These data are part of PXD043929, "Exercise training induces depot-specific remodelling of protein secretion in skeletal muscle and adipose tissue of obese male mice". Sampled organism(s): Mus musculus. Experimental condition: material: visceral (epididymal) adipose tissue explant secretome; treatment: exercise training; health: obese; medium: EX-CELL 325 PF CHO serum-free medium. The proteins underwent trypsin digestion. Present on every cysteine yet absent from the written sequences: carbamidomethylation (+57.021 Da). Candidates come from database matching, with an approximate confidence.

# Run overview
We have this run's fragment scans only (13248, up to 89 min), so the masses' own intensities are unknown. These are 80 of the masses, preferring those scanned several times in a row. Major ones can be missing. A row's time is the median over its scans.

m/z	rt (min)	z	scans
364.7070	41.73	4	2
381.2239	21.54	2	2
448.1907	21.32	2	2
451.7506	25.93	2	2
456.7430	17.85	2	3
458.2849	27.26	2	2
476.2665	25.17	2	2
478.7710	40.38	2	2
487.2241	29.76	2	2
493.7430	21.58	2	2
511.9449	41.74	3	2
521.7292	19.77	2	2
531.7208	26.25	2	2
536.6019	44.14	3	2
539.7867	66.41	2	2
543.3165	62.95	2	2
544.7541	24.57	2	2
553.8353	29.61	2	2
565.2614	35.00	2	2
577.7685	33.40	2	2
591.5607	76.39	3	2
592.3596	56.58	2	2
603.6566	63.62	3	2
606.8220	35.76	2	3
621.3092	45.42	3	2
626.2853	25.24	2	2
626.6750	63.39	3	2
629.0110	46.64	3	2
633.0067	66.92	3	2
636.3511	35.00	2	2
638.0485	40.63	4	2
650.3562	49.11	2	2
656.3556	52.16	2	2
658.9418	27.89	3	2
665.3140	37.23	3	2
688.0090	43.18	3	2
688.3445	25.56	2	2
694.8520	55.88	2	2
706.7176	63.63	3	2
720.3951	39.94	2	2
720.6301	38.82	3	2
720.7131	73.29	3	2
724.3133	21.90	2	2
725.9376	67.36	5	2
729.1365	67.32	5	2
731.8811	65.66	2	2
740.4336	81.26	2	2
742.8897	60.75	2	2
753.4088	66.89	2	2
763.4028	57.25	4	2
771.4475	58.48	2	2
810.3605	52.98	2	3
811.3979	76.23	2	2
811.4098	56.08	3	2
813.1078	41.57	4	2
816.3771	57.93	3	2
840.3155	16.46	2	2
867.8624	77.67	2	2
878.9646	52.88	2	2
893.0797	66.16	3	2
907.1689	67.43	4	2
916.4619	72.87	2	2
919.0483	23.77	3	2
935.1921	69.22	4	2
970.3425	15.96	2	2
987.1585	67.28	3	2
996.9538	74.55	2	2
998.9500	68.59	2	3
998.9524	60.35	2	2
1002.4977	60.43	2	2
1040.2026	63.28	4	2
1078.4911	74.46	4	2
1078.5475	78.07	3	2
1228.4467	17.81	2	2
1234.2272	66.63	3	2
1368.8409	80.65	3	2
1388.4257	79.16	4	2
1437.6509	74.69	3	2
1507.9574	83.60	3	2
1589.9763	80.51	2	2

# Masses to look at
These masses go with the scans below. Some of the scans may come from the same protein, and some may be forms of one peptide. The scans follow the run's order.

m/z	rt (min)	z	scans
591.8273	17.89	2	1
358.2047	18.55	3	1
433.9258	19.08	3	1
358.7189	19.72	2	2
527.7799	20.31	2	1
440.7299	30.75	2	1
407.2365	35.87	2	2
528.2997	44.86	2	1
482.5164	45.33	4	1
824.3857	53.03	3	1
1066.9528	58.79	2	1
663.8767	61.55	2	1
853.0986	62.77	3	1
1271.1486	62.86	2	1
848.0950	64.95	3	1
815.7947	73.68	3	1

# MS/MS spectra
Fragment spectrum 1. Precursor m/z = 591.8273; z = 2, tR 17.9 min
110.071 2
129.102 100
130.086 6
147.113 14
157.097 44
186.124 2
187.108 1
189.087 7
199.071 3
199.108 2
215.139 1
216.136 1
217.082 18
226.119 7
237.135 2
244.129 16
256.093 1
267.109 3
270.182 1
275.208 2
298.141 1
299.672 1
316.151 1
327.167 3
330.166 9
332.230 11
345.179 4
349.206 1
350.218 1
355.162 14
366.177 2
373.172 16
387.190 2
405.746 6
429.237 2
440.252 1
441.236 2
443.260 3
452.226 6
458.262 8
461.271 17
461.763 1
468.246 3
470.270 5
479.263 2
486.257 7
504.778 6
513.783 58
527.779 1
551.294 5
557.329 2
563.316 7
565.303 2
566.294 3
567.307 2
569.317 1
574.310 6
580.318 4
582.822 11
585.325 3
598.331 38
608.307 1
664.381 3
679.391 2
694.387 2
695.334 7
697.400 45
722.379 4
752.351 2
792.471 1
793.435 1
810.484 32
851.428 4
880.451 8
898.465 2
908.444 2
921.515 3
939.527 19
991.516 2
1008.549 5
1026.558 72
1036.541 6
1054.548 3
Assignment: GVSEIVHEGKK
Confidence: 0.99
Other contenders: nothing close
From: Fatty acid-binding protein, liver (Fabp1, P12710)
Identified fragments: 110.07 is imm(H) | 129.10 is a2 | 130.09 is y1-17 | 147.11 is y1 | 157.10 is b2 | 186.12 is internal GK | 187.11 is internal VS | 189.09 is internal SE-28 | 199.07 is internal SE-18 | 216.14 is a3 | 217.08 is internal SE | 226.12 is b3-18 | 237.14 is internal VH | 244.13 is b3 | 267.11 is internal HE | 275.21 is y2 | 298.14 is internal VSE-18 | 299.67 is y5(2+) | 316.15 is internal VSE | 330.17 is internal SEI | 332.23 is y3 | 345.18 is a4 | 349.21 is y6(2+) | 350.22 is internal IVH | 355.16 is b4-18 | 366.18 is internal VHE | 373.17 is b4 | 405.75 is y7(2+) | 429.24 is internal VSEI | 443.26 is y4-18 | 452.23 is internal HEGK | 458.26 is a5 | 461.27 is y4 | 468.25 is b5-18 | 470.27 is y8(2+) | 479.26 is internal EIVH | 486.26 is b5 | 504.78 is y9-18(2+) | 513.78 is y9(2+) | 557.33 is a6 | 563.32 is y10(2+) | 580.32 is y5-18 | 582.82 is p-18(2+) | 585.33 is b6 | 598.33 is y5 | 679.39 is y6-18 | 694.39 is a7 | 697.40 is y6 | 722.38 is b7 | 792.47 is y7-18 | 810.48 is y7 | 851.43 is b8 | 880.45 is a9 | 908.44 is b9 | 921.52 is y8-18 | 939.53 is y8 | 1008.55 is y9-18 | 1026.56 is y9 | 1036.54 is b10

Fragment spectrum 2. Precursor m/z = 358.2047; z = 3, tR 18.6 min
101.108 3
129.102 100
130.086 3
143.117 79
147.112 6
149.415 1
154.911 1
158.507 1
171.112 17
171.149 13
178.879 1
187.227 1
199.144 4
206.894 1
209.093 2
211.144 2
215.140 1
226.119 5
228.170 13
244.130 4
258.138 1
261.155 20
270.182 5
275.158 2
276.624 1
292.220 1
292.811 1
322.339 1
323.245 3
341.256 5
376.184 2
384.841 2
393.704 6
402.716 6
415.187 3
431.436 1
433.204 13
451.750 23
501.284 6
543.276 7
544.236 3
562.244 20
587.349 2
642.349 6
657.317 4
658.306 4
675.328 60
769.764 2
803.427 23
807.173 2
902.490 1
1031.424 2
Assignment: AVVKLEGDNK
Confidence: 0.99
Other contenders: nothing close
From: Fatty acid-binding protein, liver (Fabp1, P12710)
Identified fragments: 101.11 is imm(K) | 129.10 is y1-18 | 130.09 is y1-17 | 143.12 is a2 | 147.11 is y1 | 171.11 is b2 | 171.15 is internal VV-28 | 199.14 is internal VV | 228.17 is internal VK | 244.13 is y2-17 | 261.16 is y2 | 270.18 is b3 | 341.26 is internal VKL | 376.18 is y3 | 393.70 is y7-17(2+) | 415.19 is y4-18 | 433.20 is y4 | 451.75 is y8(2+) | 501.28 is y9(2+) | 544.24 is y5-18 | 562.24 is y5 | 657.32 is y6-18 | 658.31 is y6-17 | 675.33 is y6 | 803.43 is y7 | 902.49 is y8

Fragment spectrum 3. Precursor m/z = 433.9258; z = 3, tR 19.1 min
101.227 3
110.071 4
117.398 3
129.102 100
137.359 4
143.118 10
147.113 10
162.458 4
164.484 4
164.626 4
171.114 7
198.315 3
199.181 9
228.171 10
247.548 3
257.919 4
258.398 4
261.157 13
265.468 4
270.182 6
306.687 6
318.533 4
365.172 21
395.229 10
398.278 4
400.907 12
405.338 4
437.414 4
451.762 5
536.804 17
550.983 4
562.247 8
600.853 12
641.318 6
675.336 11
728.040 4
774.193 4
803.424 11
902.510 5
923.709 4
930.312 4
Compared with scan 2, the neutral mass is about 227.16 Da heavier. Shared peaks include scan 2's y1, y2, y5, y6, y7 and y8. Moved by the same mass: scan 2's b2 to 398.28 (b4 here).
Assignment: VKAVVKLEGDNK
Confidence: 0.99
Other contenders: nothing close
From: Fatty acid-binding protein, liver (Fabp1, P12710)
Identified fragments: 129.10 is y1-18 | 147.11 is y1 | 228.17 is b2 | 261.16 is y2 | 270.18 is internal AVV | 398.28 is b4 | 400.91 is y11(3+) | 536.80 is y10(2+) | 562.25 is y5 | 600.85 is y11(2+) | 675.34 is y6 | 803.42 is y7 | 902.51 is y8

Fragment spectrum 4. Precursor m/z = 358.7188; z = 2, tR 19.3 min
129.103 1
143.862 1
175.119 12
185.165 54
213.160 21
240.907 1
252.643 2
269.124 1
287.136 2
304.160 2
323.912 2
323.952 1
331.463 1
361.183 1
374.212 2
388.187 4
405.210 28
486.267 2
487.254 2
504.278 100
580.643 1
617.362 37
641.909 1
Assignment: VITAGQK
Confidence: 0.80
Other contenders: none of these (0.20)
From: T cell receptor alpha variable 6-6 (Trav6-6, A0A075B603), if the peptide is right
Identified fragments: 129.10 is y1-18 | 185.17 is a2 | 213.16 is b2 | 252.64 is y5(2+) | 486.27 is y5-18 | 487.25 is y5-17 | 504.28 is y5 | 617.36 is y6

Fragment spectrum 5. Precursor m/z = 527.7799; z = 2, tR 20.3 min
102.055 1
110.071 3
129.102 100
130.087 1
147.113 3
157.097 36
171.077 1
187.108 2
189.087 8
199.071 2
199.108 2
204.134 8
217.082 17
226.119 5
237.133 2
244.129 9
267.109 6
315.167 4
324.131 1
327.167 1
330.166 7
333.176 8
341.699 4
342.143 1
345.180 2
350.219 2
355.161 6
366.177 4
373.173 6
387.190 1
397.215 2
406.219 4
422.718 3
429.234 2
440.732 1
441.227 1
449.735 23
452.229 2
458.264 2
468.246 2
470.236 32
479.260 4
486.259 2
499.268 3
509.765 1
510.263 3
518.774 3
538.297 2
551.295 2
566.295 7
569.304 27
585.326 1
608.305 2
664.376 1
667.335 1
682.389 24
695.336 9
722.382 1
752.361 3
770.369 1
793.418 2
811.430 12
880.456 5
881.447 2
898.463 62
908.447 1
Against scan 1, the neutral mass is about 128.09 Da lighter. Recurring here: scan 1's b2, b3, b4, b5, b6, b7, b9 and y1. Moved by the same mass: that scan's y3 to 204.13 (y2 here), y4 to 333.18 (y3 here), y5 to 470.24 (y4 here), y6 to 569.30 (y5 here), y7 to 682.39 (y6 here).
Assignment: GVSEIVHEGK
Confidence: 0.99
Other contenders: nothing close
From: Fatty acid-binding protein, liver (Fabp1, P12710)
Identified fragments: 102.06 is imm(E) | 110.07 is imm(H) | 129.10 is a2 | 130.09 is y1-17 | 147.11 is y1 | 157.10 is b2 | 187.11 is y2-17 | 189.09 is internal SE-28 | 199.07 is internal SE-18 | 204.13 is y2 | 217.08 is internal SE | 226.12 is b3-18 | 237.13 is internal VH | 244.13 is b3 | 267.11 is internal HE | 315.17 is y3-18 | 324.13 is internal HEG | 330.17 is internal SEI | 333.18 is y3 | 341.70 is y6(2+) | 350.22 is internal IVH | 355.16 is b4-18 | 366.18 is internal VHE | 373.17 is b4 | 397.22 is y7-18(2+) | 406.22 is y7(2+) | 429.23 is internal VSEI | 440.73 is y8-18(2+) | 449.74 is y8(2+) | 452.23 is y4-18 | 458.26 is a5 | 468.25 is b5-18 | 470.24 is y4 | 479.26 is internal EIVH | 486.26 is b5 | 499.27 is y9(2+) | 518.77 is p-18(2+) | 551.30 is y5-18 | 569.30 is y5 | 585.33 is b6 | 664.38 is y6-18 | 682.39 is y6 | 722.38 is b7 | 793.42 is y7-18 | 811.43 is y7 | 880.46 is y8-18 | 898.46 is y8 | 908.45 is b9

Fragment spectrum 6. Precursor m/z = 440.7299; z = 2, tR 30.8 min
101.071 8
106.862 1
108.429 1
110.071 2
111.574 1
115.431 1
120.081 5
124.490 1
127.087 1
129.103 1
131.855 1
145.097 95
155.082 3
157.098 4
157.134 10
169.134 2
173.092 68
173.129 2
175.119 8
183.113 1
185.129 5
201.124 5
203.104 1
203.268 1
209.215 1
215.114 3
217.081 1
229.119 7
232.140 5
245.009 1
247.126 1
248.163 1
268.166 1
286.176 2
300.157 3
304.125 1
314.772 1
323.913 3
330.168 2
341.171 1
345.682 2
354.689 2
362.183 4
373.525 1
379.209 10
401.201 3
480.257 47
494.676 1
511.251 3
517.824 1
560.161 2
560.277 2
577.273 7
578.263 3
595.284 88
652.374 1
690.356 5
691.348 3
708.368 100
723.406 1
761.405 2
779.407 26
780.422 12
Assignment: TALDTFGR
Confidence: 0.99
Other contenders: nothing close
From: Peroxisomal multifunctional enzyme type 2 (Hsd17b4, P51660)
Identified fragments: 120.08 is imm(F) | 145.10 is a2 | 155.08 is b2-18 | 157.13 is internal AL-28 | 173.09 is b2 | 175.12 is y1 | 185.13 is internal AL | 201.12 is internal LD-28 | 215.11 is y2-17 | 217.08 is internal DT | 229.12 is internal LD | 232.14 is y2 | 268.17 is b3-18 | 286.18 is b3 | 300.16 is internal ALD | 330.17 is internal LDT | 345.68 is y6-18(2+) | 354.69 is y6(2+) | 362.18 is y3-17 | 379.21 is y3 | 401.20 is b4 | 480.26 is y4 | 577.27 is y5-18 | 578.26 is y5-17 | 595.28 is y5 | 690.36 is y6-18 | 691.35 is y6-17 | 708.37 is y6 | 779.41 is y7

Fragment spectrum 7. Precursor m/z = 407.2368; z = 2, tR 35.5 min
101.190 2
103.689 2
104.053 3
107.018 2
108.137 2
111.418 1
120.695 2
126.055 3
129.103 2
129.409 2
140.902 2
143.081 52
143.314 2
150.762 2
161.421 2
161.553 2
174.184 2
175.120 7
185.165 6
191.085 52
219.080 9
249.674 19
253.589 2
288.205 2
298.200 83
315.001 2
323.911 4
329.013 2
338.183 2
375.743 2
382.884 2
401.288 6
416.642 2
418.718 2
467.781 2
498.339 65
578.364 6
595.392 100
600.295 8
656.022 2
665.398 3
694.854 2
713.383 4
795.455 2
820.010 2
Assignment: MSPLPLR
Confidence: 0.70
Other contenders: MSPPLLR (0.15); none of these (0.15)
From: Histone deacetylase complex subunit SAP25 (Sap25, Q1EHW4), if the peptide is right
Identified fragments (top candidate): 104.05 is imm(M) | 175.12 is y1 | 191.09 is a2 | 219.08 is b2 | 249.67 is y4(2+) | 288.21 is y2 | 298.20 is y5(2+) | 498.34 is y4 | 578.36 is y5-17 | 595.39 is y5 | 665.40 is y6-17

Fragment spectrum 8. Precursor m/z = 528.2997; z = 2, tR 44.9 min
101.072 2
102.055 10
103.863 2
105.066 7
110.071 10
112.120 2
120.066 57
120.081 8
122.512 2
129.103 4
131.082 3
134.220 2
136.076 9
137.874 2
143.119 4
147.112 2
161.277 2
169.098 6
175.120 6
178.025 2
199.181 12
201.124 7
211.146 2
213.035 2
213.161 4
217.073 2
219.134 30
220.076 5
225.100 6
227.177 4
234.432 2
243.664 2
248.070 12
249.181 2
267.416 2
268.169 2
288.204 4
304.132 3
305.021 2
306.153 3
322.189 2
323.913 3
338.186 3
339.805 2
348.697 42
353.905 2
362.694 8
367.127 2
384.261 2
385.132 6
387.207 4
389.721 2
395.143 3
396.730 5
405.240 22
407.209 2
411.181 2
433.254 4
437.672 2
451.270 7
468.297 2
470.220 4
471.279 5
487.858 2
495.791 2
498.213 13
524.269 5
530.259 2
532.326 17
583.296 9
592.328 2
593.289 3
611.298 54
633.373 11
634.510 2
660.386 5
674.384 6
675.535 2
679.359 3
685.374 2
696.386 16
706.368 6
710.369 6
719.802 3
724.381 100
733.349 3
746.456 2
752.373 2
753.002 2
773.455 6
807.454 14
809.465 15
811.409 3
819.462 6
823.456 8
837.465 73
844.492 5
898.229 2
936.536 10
Assignment: unidentified

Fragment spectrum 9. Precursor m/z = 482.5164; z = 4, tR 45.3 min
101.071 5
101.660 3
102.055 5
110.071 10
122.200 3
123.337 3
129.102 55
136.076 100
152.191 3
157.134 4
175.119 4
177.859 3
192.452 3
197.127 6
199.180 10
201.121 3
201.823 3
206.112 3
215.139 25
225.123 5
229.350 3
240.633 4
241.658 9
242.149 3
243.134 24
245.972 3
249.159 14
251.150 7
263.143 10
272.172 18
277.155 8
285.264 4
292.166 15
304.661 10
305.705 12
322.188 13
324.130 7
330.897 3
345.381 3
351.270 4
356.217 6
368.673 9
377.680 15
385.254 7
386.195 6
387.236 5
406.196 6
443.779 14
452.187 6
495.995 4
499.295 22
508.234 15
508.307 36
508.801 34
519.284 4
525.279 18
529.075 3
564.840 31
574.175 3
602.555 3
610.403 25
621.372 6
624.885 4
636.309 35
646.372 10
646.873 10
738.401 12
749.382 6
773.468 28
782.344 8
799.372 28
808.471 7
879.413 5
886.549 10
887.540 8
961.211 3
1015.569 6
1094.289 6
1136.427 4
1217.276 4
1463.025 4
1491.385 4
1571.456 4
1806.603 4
Assignment: ALHGEQYLELYKPLPR
Confidence: 0.99
Other contenders: nothing close
From: Peroxisomal multifunctional enzyme type 2 (Hsd17b4, P51660)
Identified fragments: 101.07 is imm(Q) | 102.06 is imm(E) | 110.07 is imm(H) | 136.08 is imm(Y) | 157.13 is a2 | 175.12 is y1 | 215.14 is internal LE-28 | 225.12 is internal LE-18 | 241.66 is y4(2+) | 243.13 is internal LE | 249.16 is internal YL-28 | 251.15 is internal LH | 272.17 is y2 | 277.16 is internal YL | 292.17 is internal YK | 305.71 is y5(2+) | 322.19 is b3 | 324.13 is internal HGE | 356.22 is internal LEL | 385.25 is y3 | 387.24 is y6(2+) | 406.20 is internal YLE | 443.78 is y7(2+) | 452.19 is internal HGEQ | 499.30 is y8-18(2+) | 519.28 is internal YLEL | 564.84 is y9(2+) | 610.40 is y5 | 636.31 is b6 | 646.37 is y10(2+) | 646.87 is y10(2+) isotope | 773.47 is y6 | 782.34 is b7-17 | 799.37 is b7 | 886.55 is y7

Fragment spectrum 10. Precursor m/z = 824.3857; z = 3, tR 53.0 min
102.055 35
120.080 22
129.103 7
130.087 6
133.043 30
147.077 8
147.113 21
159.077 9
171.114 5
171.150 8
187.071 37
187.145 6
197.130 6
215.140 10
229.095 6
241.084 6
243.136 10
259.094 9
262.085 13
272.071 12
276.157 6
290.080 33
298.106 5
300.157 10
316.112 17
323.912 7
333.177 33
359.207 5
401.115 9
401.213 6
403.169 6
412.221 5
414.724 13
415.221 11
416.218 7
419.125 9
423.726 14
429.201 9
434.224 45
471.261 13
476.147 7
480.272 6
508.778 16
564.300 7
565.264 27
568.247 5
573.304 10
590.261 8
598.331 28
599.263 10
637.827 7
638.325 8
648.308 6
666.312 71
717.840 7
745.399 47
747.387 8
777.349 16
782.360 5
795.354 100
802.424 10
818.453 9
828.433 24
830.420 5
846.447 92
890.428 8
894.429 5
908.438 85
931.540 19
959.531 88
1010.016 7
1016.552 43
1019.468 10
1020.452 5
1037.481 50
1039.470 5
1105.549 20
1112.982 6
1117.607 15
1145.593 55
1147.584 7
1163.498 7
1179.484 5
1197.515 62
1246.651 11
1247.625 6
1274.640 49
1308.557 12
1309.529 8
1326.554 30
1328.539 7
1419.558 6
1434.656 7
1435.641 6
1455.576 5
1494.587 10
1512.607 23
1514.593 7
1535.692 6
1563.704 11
Assignment: VVRNEFTLGEECELETMTGEK
Confidence: 0.99
Other contenders: nothing close
From: Fatty acid-binding protein, liver (Fabp1, P12710)
Identified fragments: 102.06 is imm(E) | 120.08 is imm(F) | 129.10 is y1-18 | 130.09 is y1-17 | 133.04 is imm(C(cam)) | 147.11 is y1 | 159.08 is internal TG | 171.11 is internal LG | 171.15 is a2 | 187.07 is internal GE | 187.15 is internal TL-28 | 197.13 is internal TL-18 | 215.14 is internal TL | 241.08 is internal EE-18 | 243.14 is internal EL | 259.09 is internal EE | 262.09 is internal EC-28 | 272.07 is internal EC-18 | 276.16 is y2 | 290.08 is internal EC | 298.11 is internal GEE-18 | 300.16 is internal LGE | 316.11 is internal GEE | 333.18 is y3 | 401.12 is internal EEC-18 | 414.72 is b7-18(2+) | 416.22 is y4-18 | 419.13 is internal EEC | 423.73 is b7(2+) | 429.20 is internal LGEE | 434.22 is y4 | 471.26 is b8-18(2+) | 476.15 is internal GEEC | 480.27 is b8(2+) | 508.78 is b9(2+) | 564.30 is b10-18(2+) | 565.26 is y5 | 573.30 is b10(2+) | 590.26 is y10-18(2+) | 598.33 is b5 | 599.26 is y10(2+) | 637.83 is b11(2+) | 638.33 is b11(2+) isotope | 648.31 is y6-18 | 666.31 is y6 | 717.84 is b12(2+) | 745.40 is b6 | 777.35 is y7-18 | 782.36 is b13(2+) | 795.35 is y7 | 818.45 is a7 | 828.43 is b7-18 | 846.45 is b7 | 890.43 is y8-18 | 908.44 is y8 | 931.54 is a8 | 959.53 is b8 | 1016.55 is b9 | 1019.47 is b17(2+) | 1020.45 is y9-17 | 1037.48 is y9 | 1145.59 is b10 | 1197.52 is y10 | 1274.64 is b11 | 1309.53 is y11-17 | 1326.55 is y11 | 1434.66 is b12 | 1512.61 is y13 | 1563.70 is b13

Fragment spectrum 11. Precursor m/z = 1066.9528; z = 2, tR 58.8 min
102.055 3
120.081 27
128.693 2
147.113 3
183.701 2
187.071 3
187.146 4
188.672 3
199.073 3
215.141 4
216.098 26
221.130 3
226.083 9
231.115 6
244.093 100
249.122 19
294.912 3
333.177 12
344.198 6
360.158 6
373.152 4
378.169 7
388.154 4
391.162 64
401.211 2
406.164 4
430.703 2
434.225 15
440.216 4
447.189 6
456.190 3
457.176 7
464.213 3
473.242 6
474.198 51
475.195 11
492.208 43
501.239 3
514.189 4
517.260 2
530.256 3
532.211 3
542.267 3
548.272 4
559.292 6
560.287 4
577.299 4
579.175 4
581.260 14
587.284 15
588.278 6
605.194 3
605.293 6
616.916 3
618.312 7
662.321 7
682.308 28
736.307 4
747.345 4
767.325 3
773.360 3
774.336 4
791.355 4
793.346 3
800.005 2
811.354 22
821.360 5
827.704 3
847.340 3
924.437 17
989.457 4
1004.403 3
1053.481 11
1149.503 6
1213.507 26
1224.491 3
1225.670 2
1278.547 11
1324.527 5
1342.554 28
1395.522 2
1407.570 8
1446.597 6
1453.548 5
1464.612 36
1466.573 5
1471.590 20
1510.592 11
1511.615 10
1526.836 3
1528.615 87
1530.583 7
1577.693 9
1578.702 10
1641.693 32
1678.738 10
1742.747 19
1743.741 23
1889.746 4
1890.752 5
Against scan 10, this peptide measures about 338.24 Da lighter. The peaks in common include that scan's y1, y3 and y4.
Assignment: NEFTLGEECELETM(+15.99)TGEK
Confidence: 0.99
Other contenders: nothing close
From: Fatty acid-binding protein, liver (Fabp1, P12710)
Identified fragments: 102.06 is imm(E) | 120.08 is imm(F) | 147.11 is y1 | 187.07 is internal GE | 187.15 is internal TL-28 | 215.14 is internal TL | 216.10 is a2 | 221.13 is internal FT-28 | 226.08 is b2-18 | 231.12 is internal FT-18 | 244.09 is b2 | 249.12 is internal FT | 333.18 is y3 | 360.16 is internal EFT-18 | 373.15 is b3-18 | 378.17 is internal EFT | 391.16 is b3 | 434.23 is y4 | 464.21 is a4 | 474.20 is b4-18 | 492.21 is b4 | 517.26 is y5-64 | 532.21 is internal ECEL | 577.30 is a5 | 581.26 is y5 | 587.28 is b5-18 | 605.29 is b5 | 618.31 is y6-64 | 662.32 is b6 | 682.31 is y6 | 736.31 is y12(2+) | 774.34 is b7-17 | 791.36 is b7 | 793.35 is y7-18 | 811.35 is y7 | 821.36 is y14(2+) | 924.44 is y8 | 1053.48 is y9 | 1149.50 is y10-64 | 1213.51 is y10 | 1278.55 is y11-64 | 1324.53 is y11-18 | 1342.55 is y11 | 1464.61 is y13-64 | 1471.59 is y12 | 1510.59 is y13-18 | 1528.62 is y13 | 1577.69 is y14-64 | 1578.70 is y14-64 isotope | 1641.69 is y14 | 1678.74 is y15-64 | 1742.75 is y15 | 1743.74 is y15 isotope

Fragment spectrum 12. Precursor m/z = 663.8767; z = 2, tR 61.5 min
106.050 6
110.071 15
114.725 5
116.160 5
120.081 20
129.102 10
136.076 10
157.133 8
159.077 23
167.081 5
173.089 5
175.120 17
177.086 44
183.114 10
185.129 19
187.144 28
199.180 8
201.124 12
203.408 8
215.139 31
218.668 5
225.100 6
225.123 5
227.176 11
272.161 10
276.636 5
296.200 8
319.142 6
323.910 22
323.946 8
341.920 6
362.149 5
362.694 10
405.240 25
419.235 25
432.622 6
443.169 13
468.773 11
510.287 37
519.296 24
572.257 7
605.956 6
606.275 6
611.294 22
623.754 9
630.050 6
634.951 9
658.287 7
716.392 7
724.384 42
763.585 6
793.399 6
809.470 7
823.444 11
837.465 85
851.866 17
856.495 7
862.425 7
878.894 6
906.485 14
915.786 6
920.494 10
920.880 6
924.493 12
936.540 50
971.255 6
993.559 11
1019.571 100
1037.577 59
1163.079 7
Assignment: LLSHCLLVTLAS
Confidence: 0.99
Other contenders: nothing close
From: Alpha globin 1 (Hba-a1, Q91VB8)
Identified fragments: 106.05 is y1 | 110.07 is imm(H) | 157.13 is internal LA-28 | 159.08 is y2-18 | 177.09 is y2 | 183.11 is internal LS-18 | 185.13 is internal LA | 187.14 is internal TL-28 | 199.18 is a2 | 201.12 is internal LS | 215.14 is internal TL | 225.10 is internal SH | 227.18 is b2 | 272.16 is y3-18 | 296.20 is b3-18 | 362.69 is b6(2+) | 419.24 is b7(2+) | 468.77 is b8(2+) | 510.29 is b9-18(2+) | 519.30 is b9(2+) | 611.29 is b5 | 724.38 is b6 | 809.47 is a7 | 837.47 is b7 | 936.54 is b8 | 1019.57 is b9-18 | 1037.58 is b9

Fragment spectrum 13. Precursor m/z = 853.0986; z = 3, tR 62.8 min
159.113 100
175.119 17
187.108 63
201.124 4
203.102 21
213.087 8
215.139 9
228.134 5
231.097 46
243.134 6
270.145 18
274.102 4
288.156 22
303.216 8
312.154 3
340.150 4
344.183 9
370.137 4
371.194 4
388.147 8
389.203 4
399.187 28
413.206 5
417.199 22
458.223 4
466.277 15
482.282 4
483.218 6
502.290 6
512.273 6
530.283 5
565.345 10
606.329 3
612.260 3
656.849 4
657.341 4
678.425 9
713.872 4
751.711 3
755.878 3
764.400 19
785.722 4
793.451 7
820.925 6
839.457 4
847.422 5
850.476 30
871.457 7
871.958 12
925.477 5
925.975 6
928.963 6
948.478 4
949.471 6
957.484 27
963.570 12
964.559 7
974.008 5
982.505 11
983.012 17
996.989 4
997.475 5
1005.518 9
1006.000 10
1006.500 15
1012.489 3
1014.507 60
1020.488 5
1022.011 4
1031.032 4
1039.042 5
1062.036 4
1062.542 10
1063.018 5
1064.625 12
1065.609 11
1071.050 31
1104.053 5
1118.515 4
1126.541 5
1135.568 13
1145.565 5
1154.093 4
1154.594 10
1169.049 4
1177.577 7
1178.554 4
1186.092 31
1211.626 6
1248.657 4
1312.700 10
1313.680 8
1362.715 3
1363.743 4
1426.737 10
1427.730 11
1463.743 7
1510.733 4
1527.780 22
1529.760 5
Assignment: SVTELNGDTITNTM(+15.99)TLGDIVYKR
Confidence: 0.99
Other contenders: nothing close
From: Fatty acid-binding protein, liver (Fabp1, P12710)
Identified fragments: 159.11 is a2 | 175.12 is y1 | 187.11 is b2 | 201.12 is internal VT | 203.10 is internal TE-28 | 213.09 is internal TE-18 | 215.14 is internal TI | 228.13 is internal LN | 231.10 is internal TE | 243.13 is internal EL | 270.15 is b3-18 | 274.10 is internal GDT | 288.16 is b3 | 303.22 is y2 | 344.18 is internal TEL | 388.15 is internal NGDT | 389.20 is a4 | 399.19 is b4-18 | 417.20 is b4 | 458.22 is internal TELN | 466.28 is y3 | 482.28 is y8(2+) | 502.29 is a5 | 512.27 is b5-18 | 530.28 is b5 | 565.35 is y4 | 606.33 is y10(2+) | 656.85 is y11(2+) | 678.43 is y5 | 713.87 is y12(2+) | 755.88 is y13-17(2+) | 764.40 is y13(2+) | 793.45 is y6 | 820.93 is y14(2+) | 839.46 is y15-64(2+) | 847.42 is p-17(3+) | 850.48 is y7 | 871.46 is y15(2+) | 871.96 is y15(2+) isotope | 928.96 is y16(2+) | 948.48 is y17-18(2+) | 957.48 is y17(2+) | 963.57 is y8 | 982.51 is y18-64(2+) | 983.01 is y18-64(2+) isotope | 1006.00 is y18-17(2+) | 1006.50 is y18-17(2+) isotope | 1012.49 is b10-18 | 1014.51 is y18(2+) | 1039.04 is y19-64(2+) | 1062.04 is y19-18(2+) | 1062.54 is y19-17(2+) | 1064.63 is y9 | 1071.05 is y19(2+) | 1135.57 is y20(2+) | 1154.09 is y21-64(2+) | 1154.59 is y21-64(2+) isotope | 1177.58 is y21-17(2+) | 1186.09 is y21(2+) | 1211.63 is y10 | 1312.70 is y11 | 1426.74 is y12 | 1427.73 is y12 isotope | 1510.73 is y13-17 | 1527.78 is y13

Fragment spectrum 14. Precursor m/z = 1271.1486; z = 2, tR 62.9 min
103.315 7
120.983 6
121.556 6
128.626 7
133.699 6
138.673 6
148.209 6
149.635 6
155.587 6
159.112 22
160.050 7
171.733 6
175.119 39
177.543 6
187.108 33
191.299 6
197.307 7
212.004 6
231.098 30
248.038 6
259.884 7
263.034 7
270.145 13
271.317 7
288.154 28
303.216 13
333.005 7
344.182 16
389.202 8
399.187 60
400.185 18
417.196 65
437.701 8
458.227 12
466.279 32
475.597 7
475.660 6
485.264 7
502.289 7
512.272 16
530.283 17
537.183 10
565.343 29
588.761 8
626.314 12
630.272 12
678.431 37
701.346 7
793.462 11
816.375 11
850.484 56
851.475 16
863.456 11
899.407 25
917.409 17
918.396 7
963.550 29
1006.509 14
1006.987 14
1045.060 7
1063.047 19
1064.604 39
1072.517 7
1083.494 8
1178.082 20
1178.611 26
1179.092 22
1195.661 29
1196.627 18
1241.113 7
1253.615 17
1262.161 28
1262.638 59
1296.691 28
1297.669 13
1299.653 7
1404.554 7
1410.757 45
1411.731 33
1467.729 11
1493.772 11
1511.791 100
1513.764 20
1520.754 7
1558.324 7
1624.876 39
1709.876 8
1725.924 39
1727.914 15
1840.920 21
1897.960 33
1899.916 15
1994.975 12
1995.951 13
Against scan 13, this peptide measures about 15.99 Da lighter. Recurring here: scan 13's y2, y3, y4, y5, y6, y7, y8 and y9. Moved by the same mass, divided by the ion's charge: scan 13's y10 to 1195.66, y11 to 1296.69, y12 to 1410.76, y13 to 1511.79, y15(2+) to 863.46.
Assignment: SVTELNGDTITNTMTLGDIVYKR
Confidence: 0.99
Other contenders: nothing close
From: Fatty acid-binding protein, liver (Fabp1, P12710)
Identified fragments: 159.11 is a2 | 175.12 is y1 | 187.11 is b2 | 231.10 is internal TE | 270.15 is b3-18 | 288.15 is b3 | 303.22 is y2 | 344.18 is internal TEL | 389.20 is a4 | 399.19 is b4-18 | 400.19 is internal LNGD | 417.20 is b4 | 458.23 is internal TELN | 466.28 is y3 | 502.29 is a5 | 512.27 is b5-18 | 530.28 is b5 | 565.34 is y4 | 626.31 is b6-18 | 678.43 is y5 | 701.35 is b7 | 793.46 is y6 | 816.38 is b8 | 850.48 is y7 | 863.46 is y15(2+) | 899.41 is b9-18 | 917.41 is b9 | 963.55 is y8 | 1006.51 is y18(2+) | 1063.05 is y19(2+) | 1064.60 is y9 | 1178.08 is y21(2+) | 1178.61 is y10-17 | 1195.66 is y10 | 1262.16 is p-18(2+) | 1262.64 is p-17(2+) | 1296.69 is y11 | 1410.76 is y12 | 1493.77 is y13-18 | 1511.79 is y13 | 1624.88 is y14 | 1725.92 is y15 | 1840.92 is y16 | 1897.96 is y17 | 1994.98 is y18-17

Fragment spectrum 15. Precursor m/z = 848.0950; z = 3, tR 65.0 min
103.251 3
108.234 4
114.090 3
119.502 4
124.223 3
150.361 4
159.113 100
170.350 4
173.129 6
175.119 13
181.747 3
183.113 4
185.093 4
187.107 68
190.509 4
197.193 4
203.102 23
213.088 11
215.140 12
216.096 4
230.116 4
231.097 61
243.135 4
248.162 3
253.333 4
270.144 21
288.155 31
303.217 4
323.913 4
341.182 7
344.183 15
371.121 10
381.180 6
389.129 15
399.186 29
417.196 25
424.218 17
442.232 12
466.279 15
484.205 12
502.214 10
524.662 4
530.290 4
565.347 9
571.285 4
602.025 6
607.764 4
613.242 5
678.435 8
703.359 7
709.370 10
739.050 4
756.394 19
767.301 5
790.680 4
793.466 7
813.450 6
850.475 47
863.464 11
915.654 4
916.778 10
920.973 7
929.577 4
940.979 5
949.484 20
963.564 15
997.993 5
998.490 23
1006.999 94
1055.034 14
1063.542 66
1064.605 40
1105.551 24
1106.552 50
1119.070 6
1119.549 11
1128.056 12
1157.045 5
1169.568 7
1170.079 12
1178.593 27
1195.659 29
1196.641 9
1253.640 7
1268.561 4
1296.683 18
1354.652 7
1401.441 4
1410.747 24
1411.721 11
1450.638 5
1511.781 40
Relative to scan 14, this peptide measures about 0.98 Da heavier. The peaks in common include that scan's y7, y8, y9, y10, y11, y12, y13 and y15(2+). Moved by the same mass, divided by the ion's charge: scan 14's y18(2+) to 1007.00, y19(2+) to 1063.54, y21(2+) to 1178.59.
Assignment: SVTELN(+0.98)GDTITNTMTLGDIVYKR
Confidence: 0.99
Other contenders: nothing close
From: Fatty acid-binding protein, liver (Fabp1, P12710)
Identified fragments: 159.11 is a2 | 175.12 is y1 | 187.11 is b2 | 203.10 is internal TE-28 | 213.09 is internal TE-18 | 215.14 is internal TI | 216.10 is internal TN | 231.10 is internal TE | 243.14 is internal EL | 270.14 is b3-18 | 288.16 is b3 | 303.22 is y2 | 344.18 is internal TEL | 389.13 is internal N(+0.98)GDT | 399.19 is b4-18 | 417.20 is b4 | 466.28 is y3 | 530.29 is b5 | 565.35 is y4 | 678.44 is y5 | 756.39 is y13(2+) | 793.47 is y6 | 850.48 is y7 | 863.46 is y15(2+) | 920.97 is y16(2+) | 940.98 is y17-17(2+) | 949.48 is y17(2+) | 963.56 is y8 | 997.99 is y18-18(2+) | 998.49 is y18-17(2+) | 1007.00 is y18(2+) | 1055.03 is y19-17(2+) | 1063.54 is y19(2+) | 1064.61 is y9 | 1119.07 is y20-18(2+) | 1119.55 is y20-17(2+) | 1128.06 is y20(2+) | 1169.57 is y21-18(2+) | 1170.08 is y21-17(2+) | 1178.59 is y21(2+) | 1195.66 is y10 | 1296.68 is y11 | 1410.75 is y12 | 1511.78 is y13

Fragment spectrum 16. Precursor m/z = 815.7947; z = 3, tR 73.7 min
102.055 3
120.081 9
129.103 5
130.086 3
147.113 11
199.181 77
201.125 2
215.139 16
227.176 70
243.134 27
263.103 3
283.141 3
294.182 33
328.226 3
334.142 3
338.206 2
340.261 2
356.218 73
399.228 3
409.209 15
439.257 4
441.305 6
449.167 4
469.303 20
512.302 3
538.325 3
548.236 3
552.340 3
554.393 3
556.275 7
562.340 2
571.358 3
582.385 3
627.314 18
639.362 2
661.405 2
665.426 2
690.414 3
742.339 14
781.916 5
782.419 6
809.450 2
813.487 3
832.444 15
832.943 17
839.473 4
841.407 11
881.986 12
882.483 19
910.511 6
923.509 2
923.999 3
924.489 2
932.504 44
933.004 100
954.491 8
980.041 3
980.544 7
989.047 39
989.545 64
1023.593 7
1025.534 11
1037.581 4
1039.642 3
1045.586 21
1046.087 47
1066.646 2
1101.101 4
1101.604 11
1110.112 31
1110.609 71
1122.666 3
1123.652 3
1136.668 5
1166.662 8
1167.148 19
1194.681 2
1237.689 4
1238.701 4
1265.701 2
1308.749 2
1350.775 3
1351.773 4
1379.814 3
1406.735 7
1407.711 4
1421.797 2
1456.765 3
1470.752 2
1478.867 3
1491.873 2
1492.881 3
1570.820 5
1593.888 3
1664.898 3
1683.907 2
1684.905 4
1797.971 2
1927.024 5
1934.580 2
Assignment: ILELLTVTRPNAVALVDAFDFK
Confidence: 0.99
Other contenders: nothing close
From: Peroxisomal acyl-coenzyme A oxidase 1 (Acox1, Q9R0H0)
Identified fragments: 102.06 is imm(E) | 120.08 is imm(F) | 129.10 is y1-18 | 130.09 is y1-17 | 147.11 is y1 | 199.18 is a2 | 201.13 is internal TV | 215.14 is internal LT | 227.18 is b2 | 243.13 is internal LE | 263.10 is internal FD | 283.14 is internal PNA | 294.18 is y2 | 328.23 is a3 | 334.14 is internal DAF | 338.21 is b3-18 | 356.22 is b3 | 409.21 is y3 | 441.31 is a4 | 449.17 is internal DAFD | 469.30 is b4 | 554.39 is a5 | 556.28 is y4 | 582.39 is b5 | 627.31 is y5 | 661.41 is b12(2+) | 665.43 is b6-18 | 742.34 is y6 | 781.92 is y14(2+) | 782.42 is y14(2+) isotope | 832.44 is y15(2+) | 832.94 is y15(2+) isotope | 841.41 is y7 | 881.99 is y16(2+) | 882.48 is y16(2+) isotope | 923.51 is y17-18(2+) | 924.00 is y17-17(2+) | 932.50 is y17(2+) | 954.49 is y8 | 980.04 is y18-18(2+) | 980.54 is y18-17(2+) | 989.05 is y18(2+) | 989.55 is y18(2+) isotope | 1025.53 is y9 | 1039.64 is b9 | 1045.59 is y19(2+) | 1046.09 is y19(2+) isotope | 1101.10 is y20-18(2+) | 1101.60 is y20-17(2+) | 1110.11 is y20(2+) | 1110.61 is y20(2+) isotope | 1166.66 is y21(2+) | 1406.74 is y13 | 1491.87 is b14 | 1492.88 is b14 isotope

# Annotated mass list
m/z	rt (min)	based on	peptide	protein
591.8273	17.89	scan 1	GVSEIVHEGKK	Fabp1
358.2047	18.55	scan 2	AVVKLEGDNK	Fabp1
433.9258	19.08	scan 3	VKAVVKLEGDNK	Fabp1
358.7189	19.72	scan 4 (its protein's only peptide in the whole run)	VITAGQK (uncertain)	Trav6-6, if the peptide is right (rests on one peptide)
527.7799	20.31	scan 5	GVSEIVHEGK	Fabp1
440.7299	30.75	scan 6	TALDTFGR	Hsd17b4
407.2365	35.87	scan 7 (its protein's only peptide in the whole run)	MSPLPLR (uncertain)	Sap25, if the peptide is right (rests on one peptide)
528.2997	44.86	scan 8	unlabelled	-
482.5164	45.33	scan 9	ALHGEQYLELYKPLPR	Hsd17b4
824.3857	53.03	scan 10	VVRNEFTLGEECELETMTGEK	Fabp1
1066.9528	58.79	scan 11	NEFTLGEECELETM(+15.99)TGEK	Fabp1
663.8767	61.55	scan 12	LLSHCLLVTLAS	Hba-a1
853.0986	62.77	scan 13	SVTELNGDTITNTM(+15.99)TLGDIVYKR	Fabp1
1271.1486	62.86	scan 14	SVTELNGDTITNTMTLGDIVYKR	Fabp1
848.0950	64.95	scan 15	SVTELN(+0.98)GDTITNTMTLGDIVYKR	Fabp1
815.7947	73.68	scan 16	ILELLTVTRPNAVALVDAFDFK	Acox1

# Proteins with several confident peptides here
- Scans 1, 2, 3, 5, 10, 11, 13, 14 and 15: 7 peptides of Fatty acid-binding protein, liver (Fabp1, P12710). These scans cover residues 37-47, 58-90 and 100-122 of its 127 residues.
- Scans 6 and 9: 2 peptides of Peroxisomal multifunctional enzyme type 2 (Hsd17b4, P51660). These scans cover residues 85-92 and 403-418 of its 735 residues.